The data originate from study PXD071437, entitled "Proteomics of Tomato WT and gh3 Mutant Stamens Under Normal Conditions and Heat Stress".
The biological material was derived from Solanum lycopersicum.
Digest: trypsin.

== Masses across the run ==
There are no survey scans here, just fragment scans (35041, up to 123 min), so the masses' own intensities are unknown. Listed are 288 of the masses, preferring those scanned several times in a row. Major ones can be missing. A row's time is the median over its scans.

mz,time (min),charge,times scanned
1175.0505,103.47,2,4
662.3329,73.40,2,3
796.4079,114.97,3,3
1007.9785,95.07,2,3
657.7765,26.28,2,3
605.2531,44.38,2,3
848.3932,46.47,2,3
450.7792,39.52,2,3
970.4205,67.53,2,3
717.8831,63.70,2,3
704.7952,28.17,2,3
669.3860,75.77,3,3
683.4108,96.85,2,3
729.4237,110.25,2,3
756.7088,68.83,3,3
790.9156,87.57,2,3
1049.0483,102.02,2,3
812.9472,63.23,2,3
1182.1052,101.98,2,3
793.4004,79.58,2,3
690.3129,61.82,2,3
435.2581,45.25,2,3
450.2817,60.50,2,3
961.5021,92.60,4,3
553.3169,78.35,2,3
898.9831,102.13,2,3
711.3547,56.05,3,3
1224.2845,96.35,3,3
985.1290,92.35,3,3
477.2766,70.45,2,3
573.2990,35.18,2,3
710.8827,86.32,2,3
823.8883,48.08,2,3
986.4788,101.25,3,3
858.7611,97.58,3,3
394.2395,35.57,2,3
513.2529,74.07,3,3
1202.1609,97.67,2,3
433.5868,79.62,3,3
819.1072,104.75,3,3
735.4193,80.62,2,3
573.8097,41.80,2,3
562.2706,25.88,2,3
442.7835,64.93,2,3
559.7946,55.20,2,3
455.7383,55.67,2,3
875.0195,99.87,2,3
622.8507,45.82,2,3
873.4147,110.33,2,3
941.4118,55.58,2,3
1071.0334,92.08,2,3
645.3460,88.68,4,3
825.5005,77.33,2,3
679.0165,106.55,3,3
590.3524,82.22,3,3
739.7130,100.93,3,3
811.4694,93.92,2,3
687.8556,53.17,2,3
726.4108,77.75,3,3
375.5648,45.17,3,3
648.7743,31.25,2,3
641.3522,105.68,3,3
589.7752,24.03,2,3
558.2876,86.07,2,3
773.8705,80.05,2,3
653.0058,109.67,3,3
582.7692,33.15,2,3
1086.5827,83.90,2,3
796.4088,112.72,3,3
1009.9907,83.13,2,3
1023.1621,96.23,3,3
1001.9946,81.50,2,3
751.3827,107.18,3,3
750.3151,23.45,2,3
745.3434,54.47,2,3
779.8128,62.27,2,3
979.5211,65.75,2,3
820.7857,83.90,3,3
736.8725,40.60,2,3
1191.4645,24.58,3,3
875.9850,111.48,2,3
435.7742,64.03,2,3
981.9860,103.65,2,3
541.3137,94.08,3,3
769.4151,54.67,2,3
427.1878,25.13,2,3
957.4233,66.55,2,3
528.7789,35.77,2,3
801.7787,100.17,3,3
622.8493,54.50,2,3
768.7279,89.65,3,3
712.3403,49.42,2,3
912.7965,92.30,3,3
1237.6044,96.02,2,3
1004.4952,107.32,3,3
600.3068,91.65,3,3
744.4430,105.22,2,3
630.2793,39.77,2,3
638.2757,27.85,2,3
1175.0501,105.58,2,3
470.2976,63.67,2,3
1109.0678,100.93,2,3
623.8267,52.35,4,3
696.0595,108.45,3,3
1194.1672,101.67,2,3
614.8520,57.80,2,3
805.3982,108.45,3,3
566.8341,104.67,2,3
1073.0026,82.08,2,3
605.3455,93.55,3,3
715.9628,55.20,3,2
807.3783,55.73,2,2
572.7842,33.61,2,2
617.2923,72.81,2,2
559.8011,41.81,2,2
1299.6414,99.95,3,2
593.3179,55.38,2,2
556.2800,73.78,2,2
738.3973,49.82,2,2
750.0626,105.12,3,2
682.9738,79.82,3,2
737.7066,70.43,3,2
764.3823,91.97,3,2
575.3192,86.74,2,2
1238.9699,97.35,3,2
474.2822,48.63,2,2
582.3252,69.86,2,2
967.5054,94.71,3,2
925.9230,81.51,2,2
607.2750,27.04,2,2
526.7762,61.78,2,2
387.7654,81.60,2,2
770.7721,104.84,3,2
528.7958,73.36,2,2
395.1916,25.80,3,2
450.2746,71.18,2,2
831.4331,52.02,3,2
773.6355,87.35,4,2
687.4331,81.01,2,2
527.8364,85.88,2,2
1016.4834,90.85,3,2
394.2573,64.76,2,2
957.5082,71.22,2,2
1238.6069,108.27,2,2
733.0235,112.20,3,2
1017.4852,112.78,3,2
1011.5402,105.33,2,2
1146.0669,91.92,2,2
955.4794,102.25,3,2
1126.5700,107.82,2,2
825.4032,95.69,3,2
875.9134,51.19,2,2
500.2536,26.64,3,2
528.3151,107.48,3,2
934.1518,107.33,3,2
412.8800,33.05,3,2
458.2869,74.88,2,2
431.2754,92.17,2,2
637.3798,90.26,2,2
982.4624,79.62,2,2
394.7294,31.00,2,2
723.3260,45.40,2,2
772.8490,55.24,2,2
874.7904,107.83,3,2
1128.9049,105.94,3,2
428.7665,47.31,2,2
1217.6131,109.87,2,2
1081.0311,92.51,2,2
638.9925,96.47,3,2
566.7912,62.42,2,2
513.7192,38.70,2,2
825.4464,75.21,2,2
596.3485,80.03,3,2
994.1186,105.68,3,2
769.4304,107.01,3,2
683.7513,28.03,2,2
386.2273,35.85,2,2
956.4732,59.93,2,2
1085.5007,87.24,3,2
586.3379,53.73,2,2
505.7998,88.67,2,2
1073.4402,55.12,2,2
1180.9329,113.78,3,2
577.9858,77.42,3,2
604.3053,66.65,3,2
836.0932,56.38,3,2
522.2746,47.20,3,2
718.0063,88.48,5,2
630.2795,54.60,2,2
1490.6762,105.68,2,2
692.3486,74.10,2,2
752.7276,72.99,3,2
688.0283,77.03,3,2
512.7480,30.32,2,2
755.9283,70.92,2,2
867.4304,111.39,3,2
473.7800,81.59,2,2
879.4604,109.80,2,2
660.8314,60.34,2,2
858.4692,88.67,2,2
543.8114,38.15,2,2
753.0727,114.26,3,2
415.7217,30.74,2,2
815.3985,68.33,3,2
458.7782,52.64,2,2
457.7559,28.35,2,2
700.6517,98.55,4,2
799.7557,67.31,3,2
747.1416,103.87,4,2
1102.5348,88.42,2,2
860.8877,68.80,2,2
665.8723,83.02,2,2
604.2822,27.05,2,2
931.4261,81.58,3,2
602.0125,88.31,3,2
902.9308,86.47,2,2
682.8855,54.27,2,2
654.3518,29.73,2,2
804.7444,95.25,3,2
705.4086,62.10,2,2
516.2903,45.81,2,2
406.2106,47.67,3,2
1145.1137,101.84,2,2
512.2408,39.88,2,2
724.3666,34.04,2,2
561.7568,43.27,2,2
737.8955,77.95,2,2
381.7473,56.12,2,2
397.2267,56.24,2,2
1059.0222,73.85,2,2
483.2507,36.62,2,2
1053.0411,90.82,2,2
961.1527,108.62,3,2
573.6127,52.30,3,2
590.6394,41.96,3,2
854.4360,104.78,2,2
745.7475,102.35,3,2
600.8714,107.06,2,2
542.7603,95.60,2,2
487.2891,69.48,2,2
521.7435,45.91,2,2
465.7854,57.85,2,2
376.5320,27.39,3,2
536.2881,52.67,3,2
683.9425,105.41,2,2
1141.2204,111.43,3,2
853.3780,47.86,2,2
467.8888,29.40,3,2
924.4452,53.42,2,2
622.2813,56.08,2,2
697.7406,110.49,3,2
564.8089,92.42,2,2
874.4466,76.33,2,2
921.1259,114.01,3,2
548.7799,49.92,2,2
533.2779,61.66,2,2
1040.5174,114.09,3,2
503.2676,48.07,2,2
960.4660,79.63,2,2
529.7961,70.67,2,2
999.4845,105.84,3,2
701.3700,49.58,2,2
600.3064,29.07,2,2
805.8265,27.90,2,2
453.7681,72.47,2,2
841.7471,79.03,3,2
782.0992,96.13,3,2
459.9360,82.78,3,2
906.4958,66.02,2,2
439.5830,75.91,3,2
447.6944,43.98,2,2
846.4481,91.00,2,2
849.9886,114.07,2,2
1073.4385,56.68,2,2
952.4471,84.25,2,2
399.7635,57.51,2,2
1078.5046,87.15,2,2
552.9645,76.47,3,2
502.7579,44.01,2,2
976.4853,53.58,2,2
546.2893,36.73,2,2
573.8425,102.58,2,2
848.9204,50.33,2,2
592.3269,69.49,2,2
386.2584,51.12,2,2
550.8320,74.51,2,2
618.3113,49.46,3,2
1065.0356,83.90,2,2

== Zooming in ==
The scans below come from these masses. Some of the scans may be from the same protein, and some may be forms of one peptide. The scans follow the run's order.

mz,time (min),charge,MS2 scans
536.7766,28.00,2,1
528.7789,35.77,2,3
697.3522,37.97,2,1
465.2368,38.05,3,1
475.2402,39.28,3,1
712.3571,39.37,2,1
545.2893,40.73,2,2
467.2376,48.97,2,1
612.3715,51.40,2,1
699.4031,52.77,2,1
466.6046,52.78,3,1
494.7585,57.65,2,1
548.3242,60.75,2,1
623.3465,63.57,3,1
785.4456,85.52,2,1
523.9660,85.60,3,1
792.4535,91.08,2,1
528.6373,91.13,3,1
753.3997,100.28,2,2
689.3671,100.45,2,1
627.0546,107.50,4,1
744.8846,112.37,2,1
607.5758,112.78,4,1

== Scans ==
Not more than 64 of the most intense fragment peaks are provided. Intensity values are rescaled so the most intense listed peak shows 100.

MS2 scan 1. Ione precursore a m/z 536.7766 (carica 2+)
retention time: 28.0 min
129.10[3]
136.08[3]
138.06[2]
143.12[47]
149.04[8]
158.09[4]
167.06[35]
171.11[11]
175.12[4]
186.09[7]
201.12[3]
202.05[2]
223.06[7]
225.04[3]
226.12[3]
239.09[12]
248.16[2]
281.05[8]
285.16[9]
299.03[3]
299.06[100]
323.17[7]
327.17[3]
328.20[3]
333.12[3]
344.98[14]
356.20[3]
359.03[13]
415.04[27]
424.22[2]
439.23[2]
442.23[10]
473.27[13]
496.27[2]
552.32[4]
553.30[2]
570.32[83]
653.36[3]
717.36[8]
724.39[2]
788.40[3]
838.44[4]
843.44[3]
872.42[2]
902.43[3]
Matched peaks: y1-H2O (129.10), a2 (143.12), b2 (171.11), y2 (248.16), b3 (285.16), int PPQ (323.17), int PQT (327.17), a4 (328.20), int NAM[Oxidation] (333.12), b4 (356.20), int PPQT (424.22), b5-CH4SO (439.23), y4 (473.27), y5-H2O (552.32), y5-NH3 (553.30), y5 (570.32), y6-CH4SO (653.36), y6 (717.36), y7 (788.40), y8-CH4SO (838.44), y8 (902.43)
Assignment: GINAM[Oxidation]PPQTK (prob. 99%)

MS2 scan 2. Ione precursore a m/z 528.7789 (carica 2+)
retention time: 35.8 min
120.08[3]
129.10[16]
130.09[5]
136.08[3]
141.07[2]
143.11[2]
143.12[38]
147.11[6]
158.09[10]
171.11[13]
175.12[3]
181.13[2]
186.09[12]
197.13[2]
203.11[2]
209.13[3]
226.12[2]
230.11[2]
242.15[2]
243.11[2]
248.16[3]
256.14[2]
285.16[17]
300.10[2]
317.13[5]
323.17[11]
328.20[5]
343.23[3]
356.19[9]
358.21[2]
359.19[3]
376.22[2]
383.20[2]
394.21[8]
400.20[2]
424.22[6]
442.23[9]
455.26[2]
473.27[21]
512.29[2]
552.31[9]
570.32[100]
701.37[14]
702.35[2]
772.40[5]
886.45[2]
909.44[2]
Against scan 1, the neutral mass is about 16.00 Da lighter. Recurring here: scan 1's b2, b3, b4, y2, y4 and y5. Moved by the same mass: that scan's y6 to 701.37, y7 to 772.40, y8 to 886.45.
Matched peaks: y1-H2O (129.10), y1-NH3 (130.09), a2 (143.12), y1 (147.11), int NA-CO (158.09), b2 (171.11), int NA (186.09), int PQ (226.12), int QT (230.11), y2 (248.16), b3 (285.16), int NAM (317.13), int PPQ (323.17), a4 (328.20), b4 (356.19), y3-H2O (358.21), y3-NH3 (359.19), y3 (376.22), int PPQT (424.22), y4-H2O (455.26), y4 (473.27), y5-H2O (552.31), y5 (570.32), y6 (701.37), y7 (772.40), y8 (886.45)
Assignment: GINAMPPQTK (prob. 99%)

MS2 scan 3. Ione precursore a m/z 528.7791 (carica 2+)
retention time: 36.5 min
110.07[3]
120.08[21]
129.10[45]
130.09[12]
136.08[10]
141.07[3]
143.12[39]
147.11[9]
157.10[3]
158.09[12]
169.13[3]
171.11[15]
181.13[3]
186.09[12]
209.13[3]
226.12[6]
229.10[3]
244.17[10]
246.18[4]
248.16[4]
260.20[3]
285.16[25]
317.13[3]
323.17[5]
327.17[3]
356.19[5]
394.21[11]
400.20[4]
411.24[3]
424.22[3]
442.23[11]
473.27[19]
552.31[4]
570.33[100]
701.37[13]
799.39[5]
Same precursor as scan 2. Recurring here: that scan's b2, b3, b4, y1, y2, y4, y5 and y6.
Matched peaks: y1-H2O (129.10), y1-NH3 (130.09), a2 (143.12), y1 (147.11), int NA-CO (158.09), b2 (171.11), int NA (186.09), int PQ (226.12), int MP (229.10), y2 (248.16), b3 (285.16), int NAM (317.13), int PPQ (323.17), int PQT (327.17), b4 (356.19), int PPQT (424.22), y4 (473.27), y5-H2O (552.31), y5 (570.33), y6 (701.37)
Assignment: GINAMPPQTK (prob. 99%)

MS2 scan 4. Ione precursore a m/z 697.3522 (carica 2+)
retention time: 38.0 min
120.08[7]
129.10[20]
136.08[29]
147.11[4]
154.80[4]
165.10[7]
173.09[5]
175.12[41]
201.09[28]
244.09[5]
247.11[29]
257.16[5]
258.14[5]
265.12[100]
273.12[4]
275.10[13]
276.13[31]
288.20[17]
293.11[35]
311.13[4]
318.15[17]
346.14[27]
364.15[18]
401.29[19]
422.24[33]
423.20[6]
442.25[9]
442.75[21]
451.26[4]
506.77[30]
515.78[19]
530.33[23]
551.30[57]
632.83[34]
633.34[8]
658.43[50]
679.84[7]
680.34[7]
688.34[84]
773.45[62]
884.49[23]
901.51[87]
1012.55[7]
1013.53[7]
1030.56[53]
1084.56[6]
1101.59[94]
Matched peaks: Imm-Y (136.08), int AE-CO (173.09), y1 (175.12), int AE (201.09), int QD (244.09), int KE (258.14), a2 (265.12), b2-H2O (275.10), y2 (288.20), b2 (293.11), b3-H2O (346.14), b3 (364.15), y3 (401.29), y7-H2O++ (442.25), y7-NH3++ (442.75), y7++ (451.26), y8-H2O++ (506.77), y8++ (515.78), y4 (530.33), y9++ (551.30), y10++ (632.83), y5 (658.43), parent-H2O++ (688.34), y6 (773.45), y7-NH3 (884.49), y7 (901.51), y8-H2O (1012.55), y8-NH3 (1013.53), y8 (1030.56), y9-NH3 (1084.56), y9 (1101.59)
Assignment: EYAEQDKELIR (prob. 99%)

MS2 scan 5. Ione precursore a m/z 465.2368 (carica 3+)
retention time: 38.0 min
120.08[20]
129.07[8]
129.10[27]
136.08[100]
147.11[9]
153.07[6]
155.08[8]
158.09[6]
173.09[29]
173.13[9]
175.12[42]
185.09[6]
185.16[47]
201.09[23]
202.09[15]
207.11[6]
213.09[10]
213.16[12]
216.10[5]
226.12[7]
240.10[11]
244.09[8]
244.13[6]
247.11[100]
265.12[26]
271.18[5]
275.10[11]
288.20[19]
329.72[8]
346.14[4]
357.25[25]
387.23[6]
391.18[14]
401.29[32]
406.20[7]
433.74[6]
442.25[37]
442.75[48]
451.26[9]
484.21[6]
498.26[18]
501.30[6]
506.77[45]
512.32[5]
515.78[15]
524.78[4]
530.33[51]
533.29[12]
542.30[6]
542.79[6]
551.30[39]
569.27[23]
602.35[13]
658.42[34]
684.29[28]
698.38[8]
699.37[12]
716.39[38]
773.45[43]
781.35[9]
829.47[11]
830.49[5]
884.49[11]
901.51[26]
Same neutral mass as scan 4, in a different charge state and at about the same time. Shared peaks include scan 4's y3, y4, y5, y6, y7, y7++, y8++ and y9++.
Matched peaks: Imm-Y (136.08), y1-NH3 (158.09), int AE-CO (173.09), y1 (175.12), int AE (201.09), int QD-CO (216.10), int QD (244.09), int DK (244.13), a2 (265.12), y2-NH3 (271.18), b2-H2O (275.10), y2 (288.20), y5++ (329.72), b3-H2O (346.14), y6++ (387.23), y3 (401.29), y7-H2O++ (442.25), y7-NH3++ (442.75), y7++ (451.26), y8-H2O++ (506.77), y4-H2O (512.32), y8++ (515.78), y4 (530.33), y9-H2O++ (542.30), y9-NH3++ (542.79), y9++ (551.30), y5 (658.42), y6 (773.45), y7-NH3 (884.49), y7 (901.51)
Assignment: EYAEQDKELIR (prob. 99%)
Further peaks fit a co-eluting peptide: VLNTGSPIK, 2+, precursor 464.78. Ions: y1 (147.11), b2 (213.16), y3 (357.25), y5 (501.30), y6 (602.35), y7 (716.39), y8 (829.47)

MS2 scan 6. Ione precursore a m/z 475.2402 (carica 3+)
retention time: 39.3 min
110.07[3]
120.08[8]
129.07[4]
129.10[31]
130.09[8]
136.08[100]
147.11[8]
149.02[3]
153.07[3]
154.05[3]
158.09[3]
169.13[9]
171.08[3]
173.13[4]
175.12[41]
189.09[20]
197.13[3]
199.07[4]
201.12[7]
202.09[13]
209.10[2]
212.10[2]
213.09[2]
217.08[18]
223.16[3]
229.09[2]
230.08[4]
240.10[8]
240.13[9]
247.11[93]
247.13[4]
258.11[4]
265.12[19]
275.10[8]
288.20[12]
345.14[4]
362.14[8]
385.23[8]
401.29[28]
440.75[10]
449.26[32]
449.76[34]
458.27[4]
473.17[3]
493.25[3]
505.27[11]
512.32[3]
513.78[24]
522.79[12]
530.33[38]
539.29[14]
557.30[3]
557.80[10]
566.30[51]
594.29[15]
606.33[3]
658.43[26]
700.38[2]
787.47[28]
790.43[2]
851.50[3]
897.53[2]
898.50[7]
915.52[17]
Matched peaks: Imm-Y (136.08), y1-NH3 (158.09), y1 (175.12), int SE-CO (189.09), int SE-H2O (199.07), int SE (217.08), int EQ-H2O (240.10), int EQ (258.11), a2 (265.12), b2-H2O (275.10), y2 (288.20), int SEQ (345.14), b3-H2O (362.14), y6-H2O++ (385.23), y3 (401.29), y7-H2O++ (449.26), y7-NH3++ (449.76), y7++ (458.27), y4-H2O (512.32), y8-H2O++ (513.78), y8++ (522.79), y4 (530.33), y9-H2O++ (557.30), y9++ (566.30), y5 (658.43), y6 (787.47), y7-NH3 (898.50), y7 (915.52)
Assignment: EYSEQEKELIR (prob. 99%)

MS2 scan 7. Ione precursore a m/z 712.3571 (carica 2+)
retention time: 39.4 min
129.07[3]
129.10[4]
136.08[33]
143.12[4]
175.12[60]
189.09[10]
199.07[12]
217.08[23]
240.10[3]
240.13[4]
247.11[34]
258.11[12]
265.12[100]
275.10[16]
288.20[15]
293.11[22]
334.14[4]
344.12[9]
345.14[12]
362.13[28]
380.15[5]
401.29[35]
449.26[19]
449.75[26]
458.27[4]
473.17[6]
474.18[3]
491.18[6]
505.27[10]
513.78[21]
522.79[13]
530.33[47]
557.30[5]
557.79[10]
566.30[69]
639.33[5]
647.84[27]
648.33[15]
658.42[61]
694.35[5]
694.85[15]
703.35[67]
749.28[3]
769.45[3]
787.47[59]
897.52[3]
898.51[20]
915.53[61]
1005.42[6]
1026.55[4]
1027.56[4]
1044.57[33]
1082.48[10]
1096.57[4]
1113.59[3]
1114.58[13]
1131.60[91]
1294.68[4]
The same neutral mass as scan 6, at another charge and at about the same time. Shared peaks include scan 6's y3, y4, y5, y6, y7, y7++, y8++ and y9++.
Matched peaks: Imm-Y (136.08), y1 (175.12), int SE-CO (189.09), int SE-H2O (199.07), int SE (217.08), int EQ-H2O (240.10), int EQ (258.11), a2 (265.12), b2-H2O (275.10), y2 (288.20), b2 (293.11), int SEQ (345.14), b3-H2O (362.13), b3 (380.15), y3 (401.29), y7-H2O++ (449.26), y7-NH3++ (449.75), y7++ (458.27), int SEQE (474.18), b4-H2O (491.18), y8-H2O++ (513.78), y8++ (522.79), y4 (530.33), y9-H2O++ (557.30), y9-NH3++ (557.79), y9++ (566.30), y10++ (647.84), y5 (658.42), parent-H2O++ (703.35), y6-H2O (769.45), y6 (787.47), y7-H2O (897.52), y7-NH3 (898.51), y7 (915.53), b8-H2O (1005.42), y8-H2O (1026.55), y8-H2O isotope (1027.56), y8 (1044.57), y9-H2O (1113.59), y9-NH3 (1114.58), y9 (1131.60), y10 (1294.68)
Assignment: EYSEQEKELIR (prob. 99%)

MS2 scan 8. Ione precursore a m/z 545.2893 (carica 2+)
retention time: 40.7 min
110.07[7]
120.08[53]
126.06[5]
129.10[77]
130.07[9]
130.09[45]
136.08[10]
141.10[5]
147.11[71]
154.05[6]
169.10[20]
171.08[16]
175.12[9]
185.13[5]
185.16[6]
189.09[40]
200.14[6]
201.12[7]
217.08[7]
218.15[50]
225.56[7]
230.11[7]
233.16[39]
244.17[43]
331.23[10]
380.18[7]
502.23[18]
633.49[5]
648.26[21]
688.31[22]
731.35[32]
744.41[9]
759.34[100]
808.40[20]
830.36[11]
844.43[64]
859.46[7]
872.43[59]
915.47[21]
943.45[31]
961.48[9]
Matched peaks: y1-H2O (129.10), y1-NH3 (130.09), y1 (147.11), int AL (185.13), int SE-CO (189.09), y2-H2O (200.14), y2-NH3 (201.12), int SE (217.08), y2 (218.15), y3 (331.23), b6++ (380.18), b4 (502.23), b5 (688.31), a6 (731.35), b6 (759.34), a7 (844.43), b7 (872.43), y8-H2O (915.47), b8 (943.45)
Assignment: RSEEWALAK (prob. 99%)

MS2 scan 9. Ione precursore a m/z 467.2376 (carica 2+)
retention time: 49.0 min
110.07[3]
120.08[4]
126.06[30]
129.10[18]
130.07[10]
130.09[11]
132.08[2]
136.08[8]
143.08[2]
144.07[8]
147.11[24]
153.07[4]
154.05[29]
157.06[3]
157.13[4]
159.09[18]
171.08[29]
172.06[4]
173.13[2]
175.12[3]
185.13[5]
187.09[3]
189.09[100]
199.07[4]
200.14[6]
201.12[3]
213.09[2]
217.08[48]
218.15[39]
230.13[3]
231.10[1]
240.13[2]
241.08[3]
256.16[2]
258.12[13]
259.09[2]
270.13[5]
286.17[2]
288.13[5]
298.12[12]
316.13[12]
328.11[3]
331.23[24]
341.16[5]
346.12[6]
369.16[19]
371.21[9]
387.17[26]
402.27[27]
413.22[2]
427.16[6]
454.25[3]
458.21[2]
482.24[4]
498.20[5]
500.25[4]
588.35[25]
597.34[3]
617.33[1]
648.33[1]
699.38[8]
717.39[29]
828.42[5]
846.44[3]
Compared with scan 8, the neutral mass is about 156.10 Da lighter. Shared peaks include scan 8's y1, y2 and y3. Moved by the same mass: scan 8's b4 to 346.12 (b3 here).
Matched peaks: y1-H2O (129.10), y1-NH3 (130.09), y1 (147.11), int AL-CO (157.13), Imm-W (159.09), int AL (185.13), a2 (189.09), b2-H2O (199.07), y2-H2O (200.14), y2-NH3 (201.12), b2 (217.08), y2 (218.15), int WA-CO (230.13), int EE-CO (231.10), int EE-H2O (241.08), int ALA (256.16), int WA (258.12), int EE (259.09), y5-NH3++ (286.17), int EW-CO (288.13), int EW-H2O (298.12), int EW (316.13), b3-H2O (328.11), y3 (331.23), b3 (346.12), int EWA-H2O (369.16), int WAL (371.21), int EWA (387.17), y4 (402.27), int EWAL (500.25), y5 (588.35), y6-H2O (699.38), y6 (717.39), y7-H2O (828.42), y7 (846.44)
Assignment: SEEWALAK (prob. 99%)

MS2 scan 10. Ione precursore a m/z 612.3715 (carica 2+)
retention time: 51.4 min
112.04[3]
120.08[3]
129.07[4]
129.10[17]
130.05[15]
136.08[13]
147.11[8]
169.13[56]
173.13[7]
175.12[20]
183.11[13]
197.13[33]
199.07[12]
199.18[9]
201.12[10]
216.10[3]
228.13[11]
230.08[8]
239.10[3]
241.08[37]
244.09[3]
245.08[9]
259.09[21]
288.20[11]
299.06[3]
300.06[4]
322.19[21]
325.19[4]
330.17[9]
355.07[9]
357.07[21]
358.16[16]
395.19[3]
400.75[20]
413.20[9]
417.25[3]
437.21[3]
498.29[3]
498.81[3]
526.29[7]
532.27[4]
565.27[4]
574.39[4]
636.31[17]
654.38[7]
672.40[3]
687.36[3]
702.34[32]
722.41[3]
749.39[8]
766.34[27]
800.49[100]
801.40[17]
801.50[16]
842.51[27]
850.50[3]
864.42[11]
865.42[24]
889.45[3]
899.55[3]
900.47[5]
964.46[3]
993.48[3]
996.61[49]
Matched peaks: b2 (129.07), y1-H2O (129.10), y1 (147.11), b3 (228.13), b4 (325.19), y7++ (400.75), int VPES (413.20), y9++ (498.81), int PESVL (526.29), y5 (574.39), int PESVLK (654.38), y7 (800.49), y8 (899.55), y9 (996.61)
Assignment: GAVPVPESVLKK (prob. 99%)

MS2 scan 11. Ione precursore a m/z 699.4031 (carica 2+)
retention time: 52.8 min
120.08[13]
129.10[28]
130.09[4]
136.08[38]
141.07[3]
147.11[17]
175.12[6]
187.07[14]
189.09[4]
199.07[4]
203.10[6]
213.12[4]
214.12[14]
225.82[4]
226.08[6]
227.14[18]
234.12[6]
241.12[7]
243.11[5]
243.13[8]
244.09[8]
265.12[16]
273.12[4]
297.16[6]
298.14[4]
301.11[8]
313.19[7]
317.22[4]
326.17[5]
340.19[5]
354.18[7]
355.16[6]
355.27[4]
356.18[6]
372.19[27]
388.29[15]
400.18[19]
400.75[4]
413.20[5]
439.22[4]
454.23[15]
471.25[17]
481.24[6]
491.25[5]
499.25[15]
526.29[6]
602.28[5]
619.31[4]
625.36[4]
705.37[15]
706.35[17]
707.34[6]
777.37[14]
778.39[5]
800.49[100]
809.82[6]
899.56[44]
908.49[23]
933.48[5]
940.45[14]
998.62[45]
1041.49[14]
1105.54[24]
Matched peaks: y1-H2O (129.10), y1-NH3 (130.09), y1 (147.11), b2 (187.07), int GGV (214.12), b3-H2O (226.08), b3 (244.09), b4 (301.11), int GGVV (313.19), int VPE (326.17), a5 (372.19), y3 (388.29), b5 (400.18), y7++ (400.75), int VPES (413.20), a6 (471.25), b6-H2O (481.24), b6 (499.25), int PESVL (526.29), y7 (800.49), y8 (899.56), y9 (998.62)
Assignment: GEGGVVVPESVLKK (prob. 99%)

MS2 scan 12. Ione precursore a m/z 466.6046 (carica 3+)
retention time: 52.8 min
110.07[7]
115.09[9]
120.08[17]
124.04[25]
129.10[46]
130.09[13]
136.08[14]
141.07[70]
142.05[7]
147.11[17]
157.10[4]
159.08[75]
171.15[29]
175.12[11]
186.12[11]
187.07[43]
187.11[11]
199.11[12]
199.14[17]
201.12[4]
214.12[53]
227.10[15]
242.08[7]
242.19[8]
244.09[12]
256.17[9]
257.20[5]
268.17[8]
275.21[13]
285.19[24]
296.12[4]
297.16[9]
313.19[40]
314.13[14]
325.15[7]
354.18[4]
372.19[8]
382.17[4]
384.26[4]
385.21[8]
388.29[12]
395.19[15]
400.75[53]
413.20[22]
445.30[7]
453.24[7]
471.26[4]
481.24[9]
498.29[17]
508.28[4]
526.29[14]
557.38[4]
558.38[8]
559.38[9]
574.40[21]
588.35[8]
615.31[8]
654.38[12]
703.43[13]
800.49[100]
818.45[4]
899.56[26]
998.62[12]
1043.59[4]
The same neutral mass as scan 11, in a different charge state and at about the same time. Recurring here: that scan's b2, b3, y1, y3, y7, y7++, y8 and y9.
Matched peaks: y1-H2O (129.10), y1-NH3 (130.09), y1 (147.11), a2 (159.08), b2 (187.07), int GGV (214.12), b3 (244.09), int GVV (256.17), y2-H2O (257.20), y2 (275.21), int PES-H2O (296.12), int GGVV (313.19), int PES (314.13), b5-H2O (382.17), y3 (388.29), y7++ (400.75), int VPES (413.20), b6-H2O (481.24), int PESVL (526.29), y5 (574.40), int PESVLK (654.38), y6 (703.43), y7 (800.49), y8 (899.56), y9 (998.62)
Assignment: GEGGVVVPESVLKK (prob. 99%)

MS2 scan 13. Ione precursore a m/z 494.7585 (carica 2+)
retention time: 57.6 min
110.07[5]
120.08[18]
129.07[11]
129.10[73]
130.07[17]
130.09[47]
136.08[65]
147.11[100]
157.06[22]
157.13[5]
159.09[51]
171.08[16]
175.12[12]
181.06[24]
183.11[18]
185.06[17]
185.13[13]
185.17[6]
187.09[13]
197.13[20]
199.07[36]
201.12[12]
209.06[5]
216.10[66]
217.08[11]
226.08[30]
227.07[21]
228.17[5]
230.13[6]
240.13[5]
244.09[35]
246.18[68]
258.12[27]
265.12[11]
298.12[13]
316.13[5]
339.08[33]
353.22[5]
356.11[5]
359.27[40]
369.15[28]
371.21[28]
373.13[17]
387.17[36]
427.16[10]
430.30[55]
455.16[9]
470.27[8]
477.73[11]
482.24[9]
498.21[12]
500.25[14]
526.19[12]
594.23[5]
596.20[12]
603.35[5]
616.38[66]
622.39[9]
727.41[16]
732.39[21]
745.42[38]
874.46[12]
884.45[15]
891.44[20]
Matched peaks: y1-H2O (129.10), y1-NH3 (130.09), y1 (147.11), int AL-CO (157.13), Imm-W (159.09), int AL (185.13), a2 (216.10), b2-H2O (226.08), b2-NH3 (227.07), y2-H2O (228.17), int WA-CO (230.13), b2 (244.09), y2 (246.18), int WA (258.12), int EW-H2O (298.12), int EW (316.13), b3-NH3 (356.11), y3 (359.27), int EWA-H2O (369.15), int WAL (371.21), b3 (373.13), int EWA (387.17), y4 (430.30), int WALV (470.27), int EWAL (500.25), y5 (616.38), y6-H2O (727.41), y6 (745.42), y7 (874.46)
Assignment: NEEWALVK (prob. 99%)

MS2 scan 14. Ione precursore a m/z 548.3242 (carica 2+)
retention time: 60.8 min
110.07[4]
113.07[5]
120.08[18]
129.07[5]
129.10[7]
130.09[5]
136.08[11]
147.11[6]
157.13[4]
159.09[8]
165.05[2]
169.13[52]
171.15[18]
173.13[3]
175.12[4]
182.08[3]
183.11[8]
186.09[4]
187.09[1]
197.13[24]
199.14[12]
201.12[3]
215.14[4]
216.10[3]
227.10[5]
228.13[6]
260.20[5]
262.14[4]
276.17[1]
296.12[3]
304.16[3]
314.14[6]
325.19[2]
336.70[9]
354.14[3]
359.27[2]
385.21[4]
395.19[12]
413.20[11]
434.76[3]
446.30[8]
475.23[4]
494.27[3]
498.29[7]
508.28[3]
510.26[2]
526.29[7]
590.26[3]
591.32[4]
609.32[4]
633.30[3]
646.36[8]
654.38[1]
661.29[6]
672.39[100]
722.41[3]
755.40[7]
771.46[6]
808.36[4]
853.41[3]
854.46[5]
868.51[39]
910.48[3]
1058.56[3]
Compared with scan 10, this peptide measures about 128.09 Da lighter. The peaks in common include scan 10's b2, b3, b4 and y1. Shifted by that mass, divided by the ion's charge: that scan's y5 to 446.30 (y4 here), y7 to 672.39 (y6 here), y7++ to 336.70 (y6++ here), y8 to 771.46 (y7 here), y9 to 868.51 (y8 here).
Matched peaks: b2 (129.07), y1-H2O (129.10), y1-NH3 (130.09), y1 (147.11), b3 (228.13), y2 (260.20), int PES-H2O (296.12), int PES (314.14), b4 (325.19), y6++ (336.70), y3 (359.27), int VPES (413.20), y8++ (434.76), y4 (446.30), int PVPES (510.26), int PESVL (526.29), int PVPESV (609.32), y6-H2O (654.38), y6 (672.39), y7 (771.46), y8 (868.51)
Assignment: GAVPVPESVLK (prob. 99%)

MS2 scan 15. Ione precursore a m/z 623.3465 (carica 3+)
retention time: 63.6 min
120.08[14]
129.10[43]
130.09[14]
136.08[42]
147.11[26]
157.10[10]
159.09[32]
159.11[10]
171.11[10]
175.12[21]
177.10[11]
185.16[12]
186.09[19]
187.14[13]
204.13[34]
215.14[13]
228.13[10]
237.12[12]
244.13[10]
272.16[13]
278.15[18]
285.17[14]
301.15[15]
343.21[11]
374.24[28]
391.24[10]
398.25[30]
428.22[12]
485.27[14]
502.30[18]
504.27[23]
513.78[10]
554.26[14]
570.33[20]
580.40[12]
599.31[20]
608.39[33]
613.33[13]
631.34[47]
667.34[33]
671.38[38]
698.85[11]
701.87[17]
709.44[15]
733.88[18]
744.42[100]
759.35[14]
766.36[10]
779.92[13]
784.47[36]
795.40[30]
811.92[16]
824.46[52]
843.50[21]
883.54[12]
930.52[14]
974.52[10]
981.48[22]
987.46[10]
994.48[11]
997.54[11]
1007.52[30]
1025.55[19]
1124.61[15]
Matched peaks: y1-H2O (129.10), y1-NH3 (130.09), y1 (147.11), y3++ (159.11), int GL (171.11), int QG (186.09), int LT-CO (187.14), y2 (204.13), int LT (215.14), int GLG (228.13), b2 (285.17), int NSV (301.15), y4 (374.24), b3 (398.25), int IEQG (428.22), y5-NH3 (485.27), y5 (502.30), b9-H2O++ (504.27), a5 (580.40), b5 (608.39), y6-H2O (613.33), y6 (631.34), b6 (709.44), y7 (744.42), b7 (824.46), y8 (843.50), y9 (930.52), a9 (997.54), b9-H2O (1007.52), b9 (1025.55), b10 (1124.61)
Assignment: QRIPLTDNSVIEQGLGK (prob. 99%)

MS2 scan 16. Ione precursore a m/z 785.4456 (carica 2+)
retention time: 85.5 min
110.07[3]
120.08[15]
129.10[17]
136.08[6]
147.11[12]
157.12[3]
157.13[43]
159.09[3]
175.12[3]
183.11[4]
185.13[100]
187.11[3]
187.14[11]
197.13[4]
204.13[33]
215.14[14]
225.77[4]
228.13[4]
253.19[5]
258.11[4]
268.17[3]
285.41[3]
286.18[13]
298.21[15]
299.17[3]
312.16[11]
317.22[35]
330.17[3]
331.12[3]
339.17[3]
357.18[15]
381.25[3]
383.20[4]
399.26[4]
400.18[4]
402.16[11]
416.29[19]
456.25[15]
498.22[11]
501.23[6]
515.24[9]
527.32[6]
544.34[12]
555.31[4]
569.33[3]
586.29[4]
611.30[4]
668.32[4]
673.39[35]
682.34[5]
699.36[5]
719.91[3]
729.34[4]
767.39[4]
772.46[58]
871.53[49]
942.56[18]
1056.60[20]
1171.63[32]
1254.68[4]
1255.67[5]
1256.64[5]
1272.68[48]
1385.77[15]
Matched peaks: y1-H2O (129.10), y1 (147.11), a2 (157.13), b2 (185.13), y2-NH3 (187.11), int LT-CO (187.14), int LT-H2O (197.13), y2 (204.13), int LT (215.14), int QV (228.13), int EQ (258.11), int ALT-H2O (268.17), int ALT (286.18), b3 (298.21), int LTD-H2O (312.16), y3 (317.22), int LTD (330.17), int TDN (331.12), int VEQ-H2O (339.17), int VEQ (357.18), b4-H2O (381.25), b4 (399.26), int DNAV (400.18), int TDNA (402.16), y4 (416.29), int VVEQ (456.25), y5-NH3 (527.32), y5 (544.34), b6-NH3 (611.30), y6 (673.39), b7-NH3 (682.34), b7 (699.36), y7 (772.46), y8 (871.53), y9 (942.56), y10 (1056.60), y11 (1171.63), y12-H2O (1254.68), y12 (1272.68), y13 (1385.77)
Assignment: IALTDNAVVEQVLGK (prob. 99%)

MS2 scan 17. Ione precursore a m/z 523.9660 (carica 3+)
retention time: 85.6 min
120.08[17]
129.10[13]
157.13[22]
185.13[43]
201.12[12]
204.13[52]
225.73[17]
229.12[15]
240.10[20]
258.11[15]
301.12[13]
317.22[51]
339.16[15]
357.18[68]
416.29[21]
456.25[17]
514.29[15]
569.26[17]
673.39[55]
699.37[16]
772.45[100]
Same neutral mass as scan 16, at another charge and at about the same time. Recurring here: scan 16's b2, b7, y2, y3, y4, y6 and y7.
Matched peaks: y1-H2O (129.10), a2 (157.13), b2 (185.13), int VE-CO (201.12), y2 (204.13), int VE (229.12), int EQ-H2O (240.10), int EQ (258.11), int DNA (301.12), y3 (317.22), int VEQ-H2O (339.16), int VEQ (357.18), y4 (416.29), int VVEQ (456.25), b5 (514.29), y6 (673.39), b7 (699.37), y7 (772.45)
Assignment: IALTDNAVVEQVLGK (prob. 99%)

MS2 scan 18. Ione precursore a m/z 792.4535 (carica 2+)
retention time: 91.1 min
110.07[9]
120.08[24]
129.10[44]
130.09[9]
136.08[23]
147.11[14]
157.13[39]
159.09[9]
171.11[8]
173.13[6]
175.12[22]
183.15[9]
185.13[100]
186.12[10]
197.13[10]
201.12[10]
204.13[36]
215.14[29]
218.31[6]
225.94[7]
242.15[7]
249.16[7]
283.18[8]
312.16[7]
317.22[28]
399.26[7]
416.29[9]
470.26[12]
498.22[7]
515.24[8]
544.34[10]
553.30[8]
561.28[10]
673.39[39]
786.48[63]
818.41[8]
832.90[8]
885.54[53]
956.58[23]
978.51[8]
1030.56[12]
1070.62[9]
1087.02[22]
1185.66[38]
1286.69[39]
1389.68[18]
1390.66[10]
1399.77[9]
Matched peaks: y1-H2O (129.10), y1-NH3 (130.09), y1 (147.11), a2 (157.13), int AV (171.11), b2 (185.13), y2-H2O (186.12), int LT-H2O (197.13), y2 (204.13), int LT (215.14), y3 (317.22), b4 (399.26), y4 (416.29), int VIEQ (470.26), y5 (544.34), y6 (673.39), y7 (786.48), y8 (885.54), y9 (956.58), y10 (1070.62), y11 (1185.66), y12 (1286.69), y13 (1399.77)
Assignment: IALTDNAVIEQVLGK (prob. 99%)

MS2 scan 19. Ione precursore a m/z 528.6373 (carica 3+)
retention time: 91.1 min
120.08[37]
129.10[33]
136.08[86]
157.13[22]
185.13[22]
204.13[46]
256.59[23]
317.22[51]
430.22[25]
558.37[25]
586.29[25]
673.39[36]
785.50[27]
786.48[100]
The same neutral mass as scan 18, in a different charge state and at about the same time. Recurring here: that scan's b2, y2, y3, y6 and y7.
Matched peaks: y1-H2O (129.10), a2 (157.13), b2 (185.13), y2 (204.13), y3 (317.22), y6 (673.39), y7 (786.48)
Assignment: IALTDNAVIEQVLGK (prob. 90%)

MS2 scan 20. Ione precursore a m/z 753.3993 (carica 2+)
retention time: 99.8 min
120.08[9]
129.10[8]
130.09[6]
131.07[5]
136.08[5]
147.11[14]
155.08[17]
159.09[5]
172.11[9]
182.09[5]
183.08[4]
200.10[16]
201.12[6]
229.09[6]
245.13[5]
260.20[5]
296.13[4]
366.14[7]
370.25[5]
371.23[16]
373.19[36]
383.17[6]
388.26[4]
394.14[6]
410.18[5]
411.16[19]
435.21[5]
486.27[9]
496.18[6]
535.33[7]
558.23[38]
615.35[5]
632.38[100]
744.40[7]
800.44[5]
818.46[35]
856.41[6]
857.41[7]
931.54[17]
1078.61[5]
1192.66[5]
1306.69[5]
Matched peaks: Imm-F (120.08), y1-H2O (129.10), y1-NH3 (130.09), y1 (147.11), Imm-W (159.09), a2 (172.11), b2-H2O (182.09), b2-NH3 (183.08), b2 (200.10), int NN (229.09), int PF (245.13), y2 (260.20), b3-H2O (296.13), y3-H2O (370.25), y3-NH3 (371.23), int PFQ (373.19), y3 (388.26), b4-H2O (410.18), b4-NH3 (411.16), int PFQL (486.27), y4 (535.33), b5-NH3 (558.23), y5-NH3 (615.35), y5 (632.38), parent-H2O++ (744.40), y6 (818.46), b7-H2O (856.41), b7-H2O isotope (857.41), y7 (931.54), y8 (1078.61), y9 (1192.66), y10 (1306.69)
Assignment: QANNFLWPFQLK (prob. 99%)

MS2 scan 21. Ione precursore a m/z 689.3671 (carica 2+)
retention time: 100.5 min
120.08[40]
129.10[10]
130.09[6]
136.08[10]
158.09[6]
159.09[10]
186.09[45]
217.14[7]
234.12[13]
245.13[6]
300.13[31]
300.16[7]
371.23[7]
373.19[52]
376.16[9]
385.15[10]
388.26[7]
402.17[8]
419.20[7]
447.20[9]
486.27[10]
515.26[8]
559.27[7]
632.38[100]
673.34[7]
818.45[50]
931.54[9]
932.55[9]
Against scan 20, the neutral mass is about 128.06 Da lighter. The peaks in common include scan 20's y3, y5, y6 and y7.
Matched peaks: Imm-F (120.08), y1-H2O (129.10), y1-NH3 (130.09), a2 (158.09), Imm-W (159.09), b2 (186.09), int PF-CO (217.14), int PF (245.13), b3 (300.13), y3-NH3 (371.23), int PFQ (373.19), int NNF (376.16), y3 (388.26), a4 (419.20), b4 (447.20), int PFQL (486.27), int WPFQ (559.27), y5 (632.38), y6 (818.45), y7 (931.54)
Assignment: ANNFLWPFQLK (prob. 99%)

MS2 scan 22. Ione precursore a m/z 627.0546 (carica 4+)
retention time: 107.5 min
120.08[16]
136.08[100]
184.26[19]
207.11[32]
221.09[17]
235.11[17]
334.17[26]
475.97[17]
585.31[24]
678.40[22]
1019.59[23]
Matched peaks: Imm-F (120.08), Imm-Y (136.08), b2 (221.09), b3 (334.17), y5 (585.31)
Assignment: YGIIC[Carbamidomethyl]MEDLVHEIM[Oxidation]TVGPHFK (prob. 35%); alternatively YGIIC[Carbamidomethyl]M[Oxidation]EDLVHEIMTVGPHFK (prob. 25%)

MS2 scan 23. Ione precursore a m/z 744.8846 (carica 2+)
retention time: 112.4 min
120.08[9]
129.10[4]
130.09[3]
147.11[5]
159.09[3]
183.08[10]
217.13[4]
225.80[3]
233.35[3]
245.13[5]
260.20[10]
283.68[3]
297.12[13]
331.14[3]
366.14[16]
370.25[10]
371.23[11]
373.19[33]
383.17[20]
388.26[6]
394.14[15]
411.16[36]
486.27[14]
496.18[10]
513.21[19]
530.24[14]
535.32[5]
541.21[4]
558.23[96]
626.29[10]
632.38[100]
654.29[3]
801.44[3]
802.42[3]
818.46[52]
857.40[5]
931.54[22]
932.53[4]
Relative to scan 20, the neutral mass is about 17.03 Da lighter. The peaks in common include that scan's y1, y2, y3, y4, y5, y6 and y7. Moved by the same mass: that scan's b2 to 183.08.
Matched peaks: Imm-F (120.08), y1-H2O (129.10), y1-NH3 (130.09), y1 (147.11), Imm-W (159.09), b2 (183.08), int PF-CO (217.13), int PF (245.13), y2 (260.20), b3 (297.12), y3-H2O (370.25), y3-NH3 (371.23), int PFQ (373.19), a4 (383.17), y3 (388.26), b4-NH3 (394.14), b4 (411.16), int PFQL (486.27), a5 (530.24), y4 (535.32), b5-NH3 (541.21), b5 (558.23), y5 (632.38), b6-NH3 (654.29), y6 (818.46), b7 (857.40), y7 (931.54)
Assignment: [Gln->pyro-Glu]-QANNFLWPFQLK (prob. 99%)

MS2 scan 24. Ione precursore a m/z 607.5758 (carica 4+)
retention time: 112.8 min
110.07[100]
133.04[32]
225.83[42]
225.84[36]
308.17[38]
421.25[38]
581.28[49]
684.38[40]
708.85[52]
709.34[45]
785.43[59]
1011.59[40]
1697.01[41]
Matched peaks: Imm-H (110.07), Imm-C(cam) (133.04), b3 (308.17), b4 (421.25), b5 (581.28), y6 (684.38), b12++ (708.85), y7 (785.43), y9 (1011.59)
Assignment: HGIIC[Carbamidomethyl]IEDLVHEIITVGPHFK (prob. 90%)

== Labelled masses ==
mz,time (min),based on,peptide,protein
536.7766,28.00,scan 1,GINAM[Oxidation]PPQTK,60S ribosomal protein L7 (A0A3Q7HQF1)
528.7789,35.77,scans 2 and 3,GINAMPPQTK,60S ribosomal protein L7 (A0A3Q7HQF1)
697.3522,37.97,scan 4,EYAEQDKELIR,a variant or close relative of 60S ribosomal protein L7 (A0A3Q7HQF1)
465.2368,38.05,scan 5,EYAEQDKELIR,a variant or close relative of 60S ribosomal protein L7 (A0A3Q7HQF1)
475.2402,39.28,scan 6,EYSEQEKELIR,a variant or close relative of 60S ribosomal protein L7 (A0A3Q7HQF1)
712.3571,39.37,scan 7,EYSEQEKELIR,a variant or close relative of 60S ribosomal protein L7 (A0A3Q7HQF1)
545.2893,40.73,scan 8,RSEEWALAK,60S ribosomal protein L7 (A0A3Q7HQF1)
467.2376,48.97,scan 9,SEEWALAK,60S ribosomal protein L7 (A0A3Q7HQF1)
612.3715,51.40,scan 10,GAVPVPESVLKK,60S ribosomal protein L7 (A0A3Q7HQF1)
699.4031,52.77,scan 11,GEGGVVVPESVLKK,a variant or close relative of 60S ribosomal protein L7 (A0A3Q7HQF1)
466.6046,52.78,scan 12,GEGGVVVPESVLKK,a variant or close relative of 60S ribosomal protein L7 (A0A3Q7HQF1)
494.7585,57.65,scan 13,NEEWALVK,a variant or close relative of 60S ribosomal protein L7 (A0A3Q7HQF1)
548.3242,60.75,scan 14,GAVPVPESVLK,60S ribosomal protein L7 (A0A3Q7HQF1)
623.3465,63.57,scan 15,QRIPLTDNSVIEQGLGK,a variant or close relative of 60S ribosomal protein L7 (A0A3Q7HQF1)
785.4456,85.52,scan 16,IALTDNAVVEQVLGK,a variant or close relative of 60S ribosomal protein L7 (A0A3Q7HQF1)
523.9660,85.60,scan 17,IALTDNAVVEQVLGK,a variant or close relative of 60S ribosomal protein L7 (A0A3Q7HQF1)
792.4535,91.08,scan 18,IALTDNAVIEQVLGK,60S ribosomal protein L7 (A0A3Q7HQF1)
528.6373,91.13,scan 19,IALTDNAVIEQVLGK,60S ribosomal protein L7 (A0A3Q7HQF1)
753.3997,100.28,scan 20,QANNFLWPFQLK,60S ribosomal protein L7 (A0A3Q7HQF1)
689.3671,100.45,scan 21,ANNFLWPFQLK,60S ribosomal protein L7 (A0A3Q7HQF1)
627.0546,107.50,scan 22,YGIIC[Carbamidomethyl]MEDLVHEIM[Oxidation]TVGPHFK (only a guess),"60S ribosomal protein L7 (A0A3Q7HQF1), if the peptide is right"
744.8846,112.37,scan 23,[Gln->pyro-Glu]-QANNFLWPFQLK,60S ribosomal protein L7 (A0A3Q7HQF1)
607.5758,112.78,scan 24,HGIIC[Carbamidomethyl]IEDLVHEIITVGPHFK,a variant or close relative of 60S ribosomal protein L7 (A0A3Q7HQF1)

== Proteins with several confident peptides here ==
- Scans 1, 2, 3, 4, 5, 6, 7, 8, 9, 10, 11, 12, 13, 14, 15, 16, 17, 18, 19, 20, 21, 23 and 24: 15 peptides of 60S ribosomal protein L7 (LOC101261844, A0A3Q7HQF1) or of its close relatives. Scan 22 may belong here too.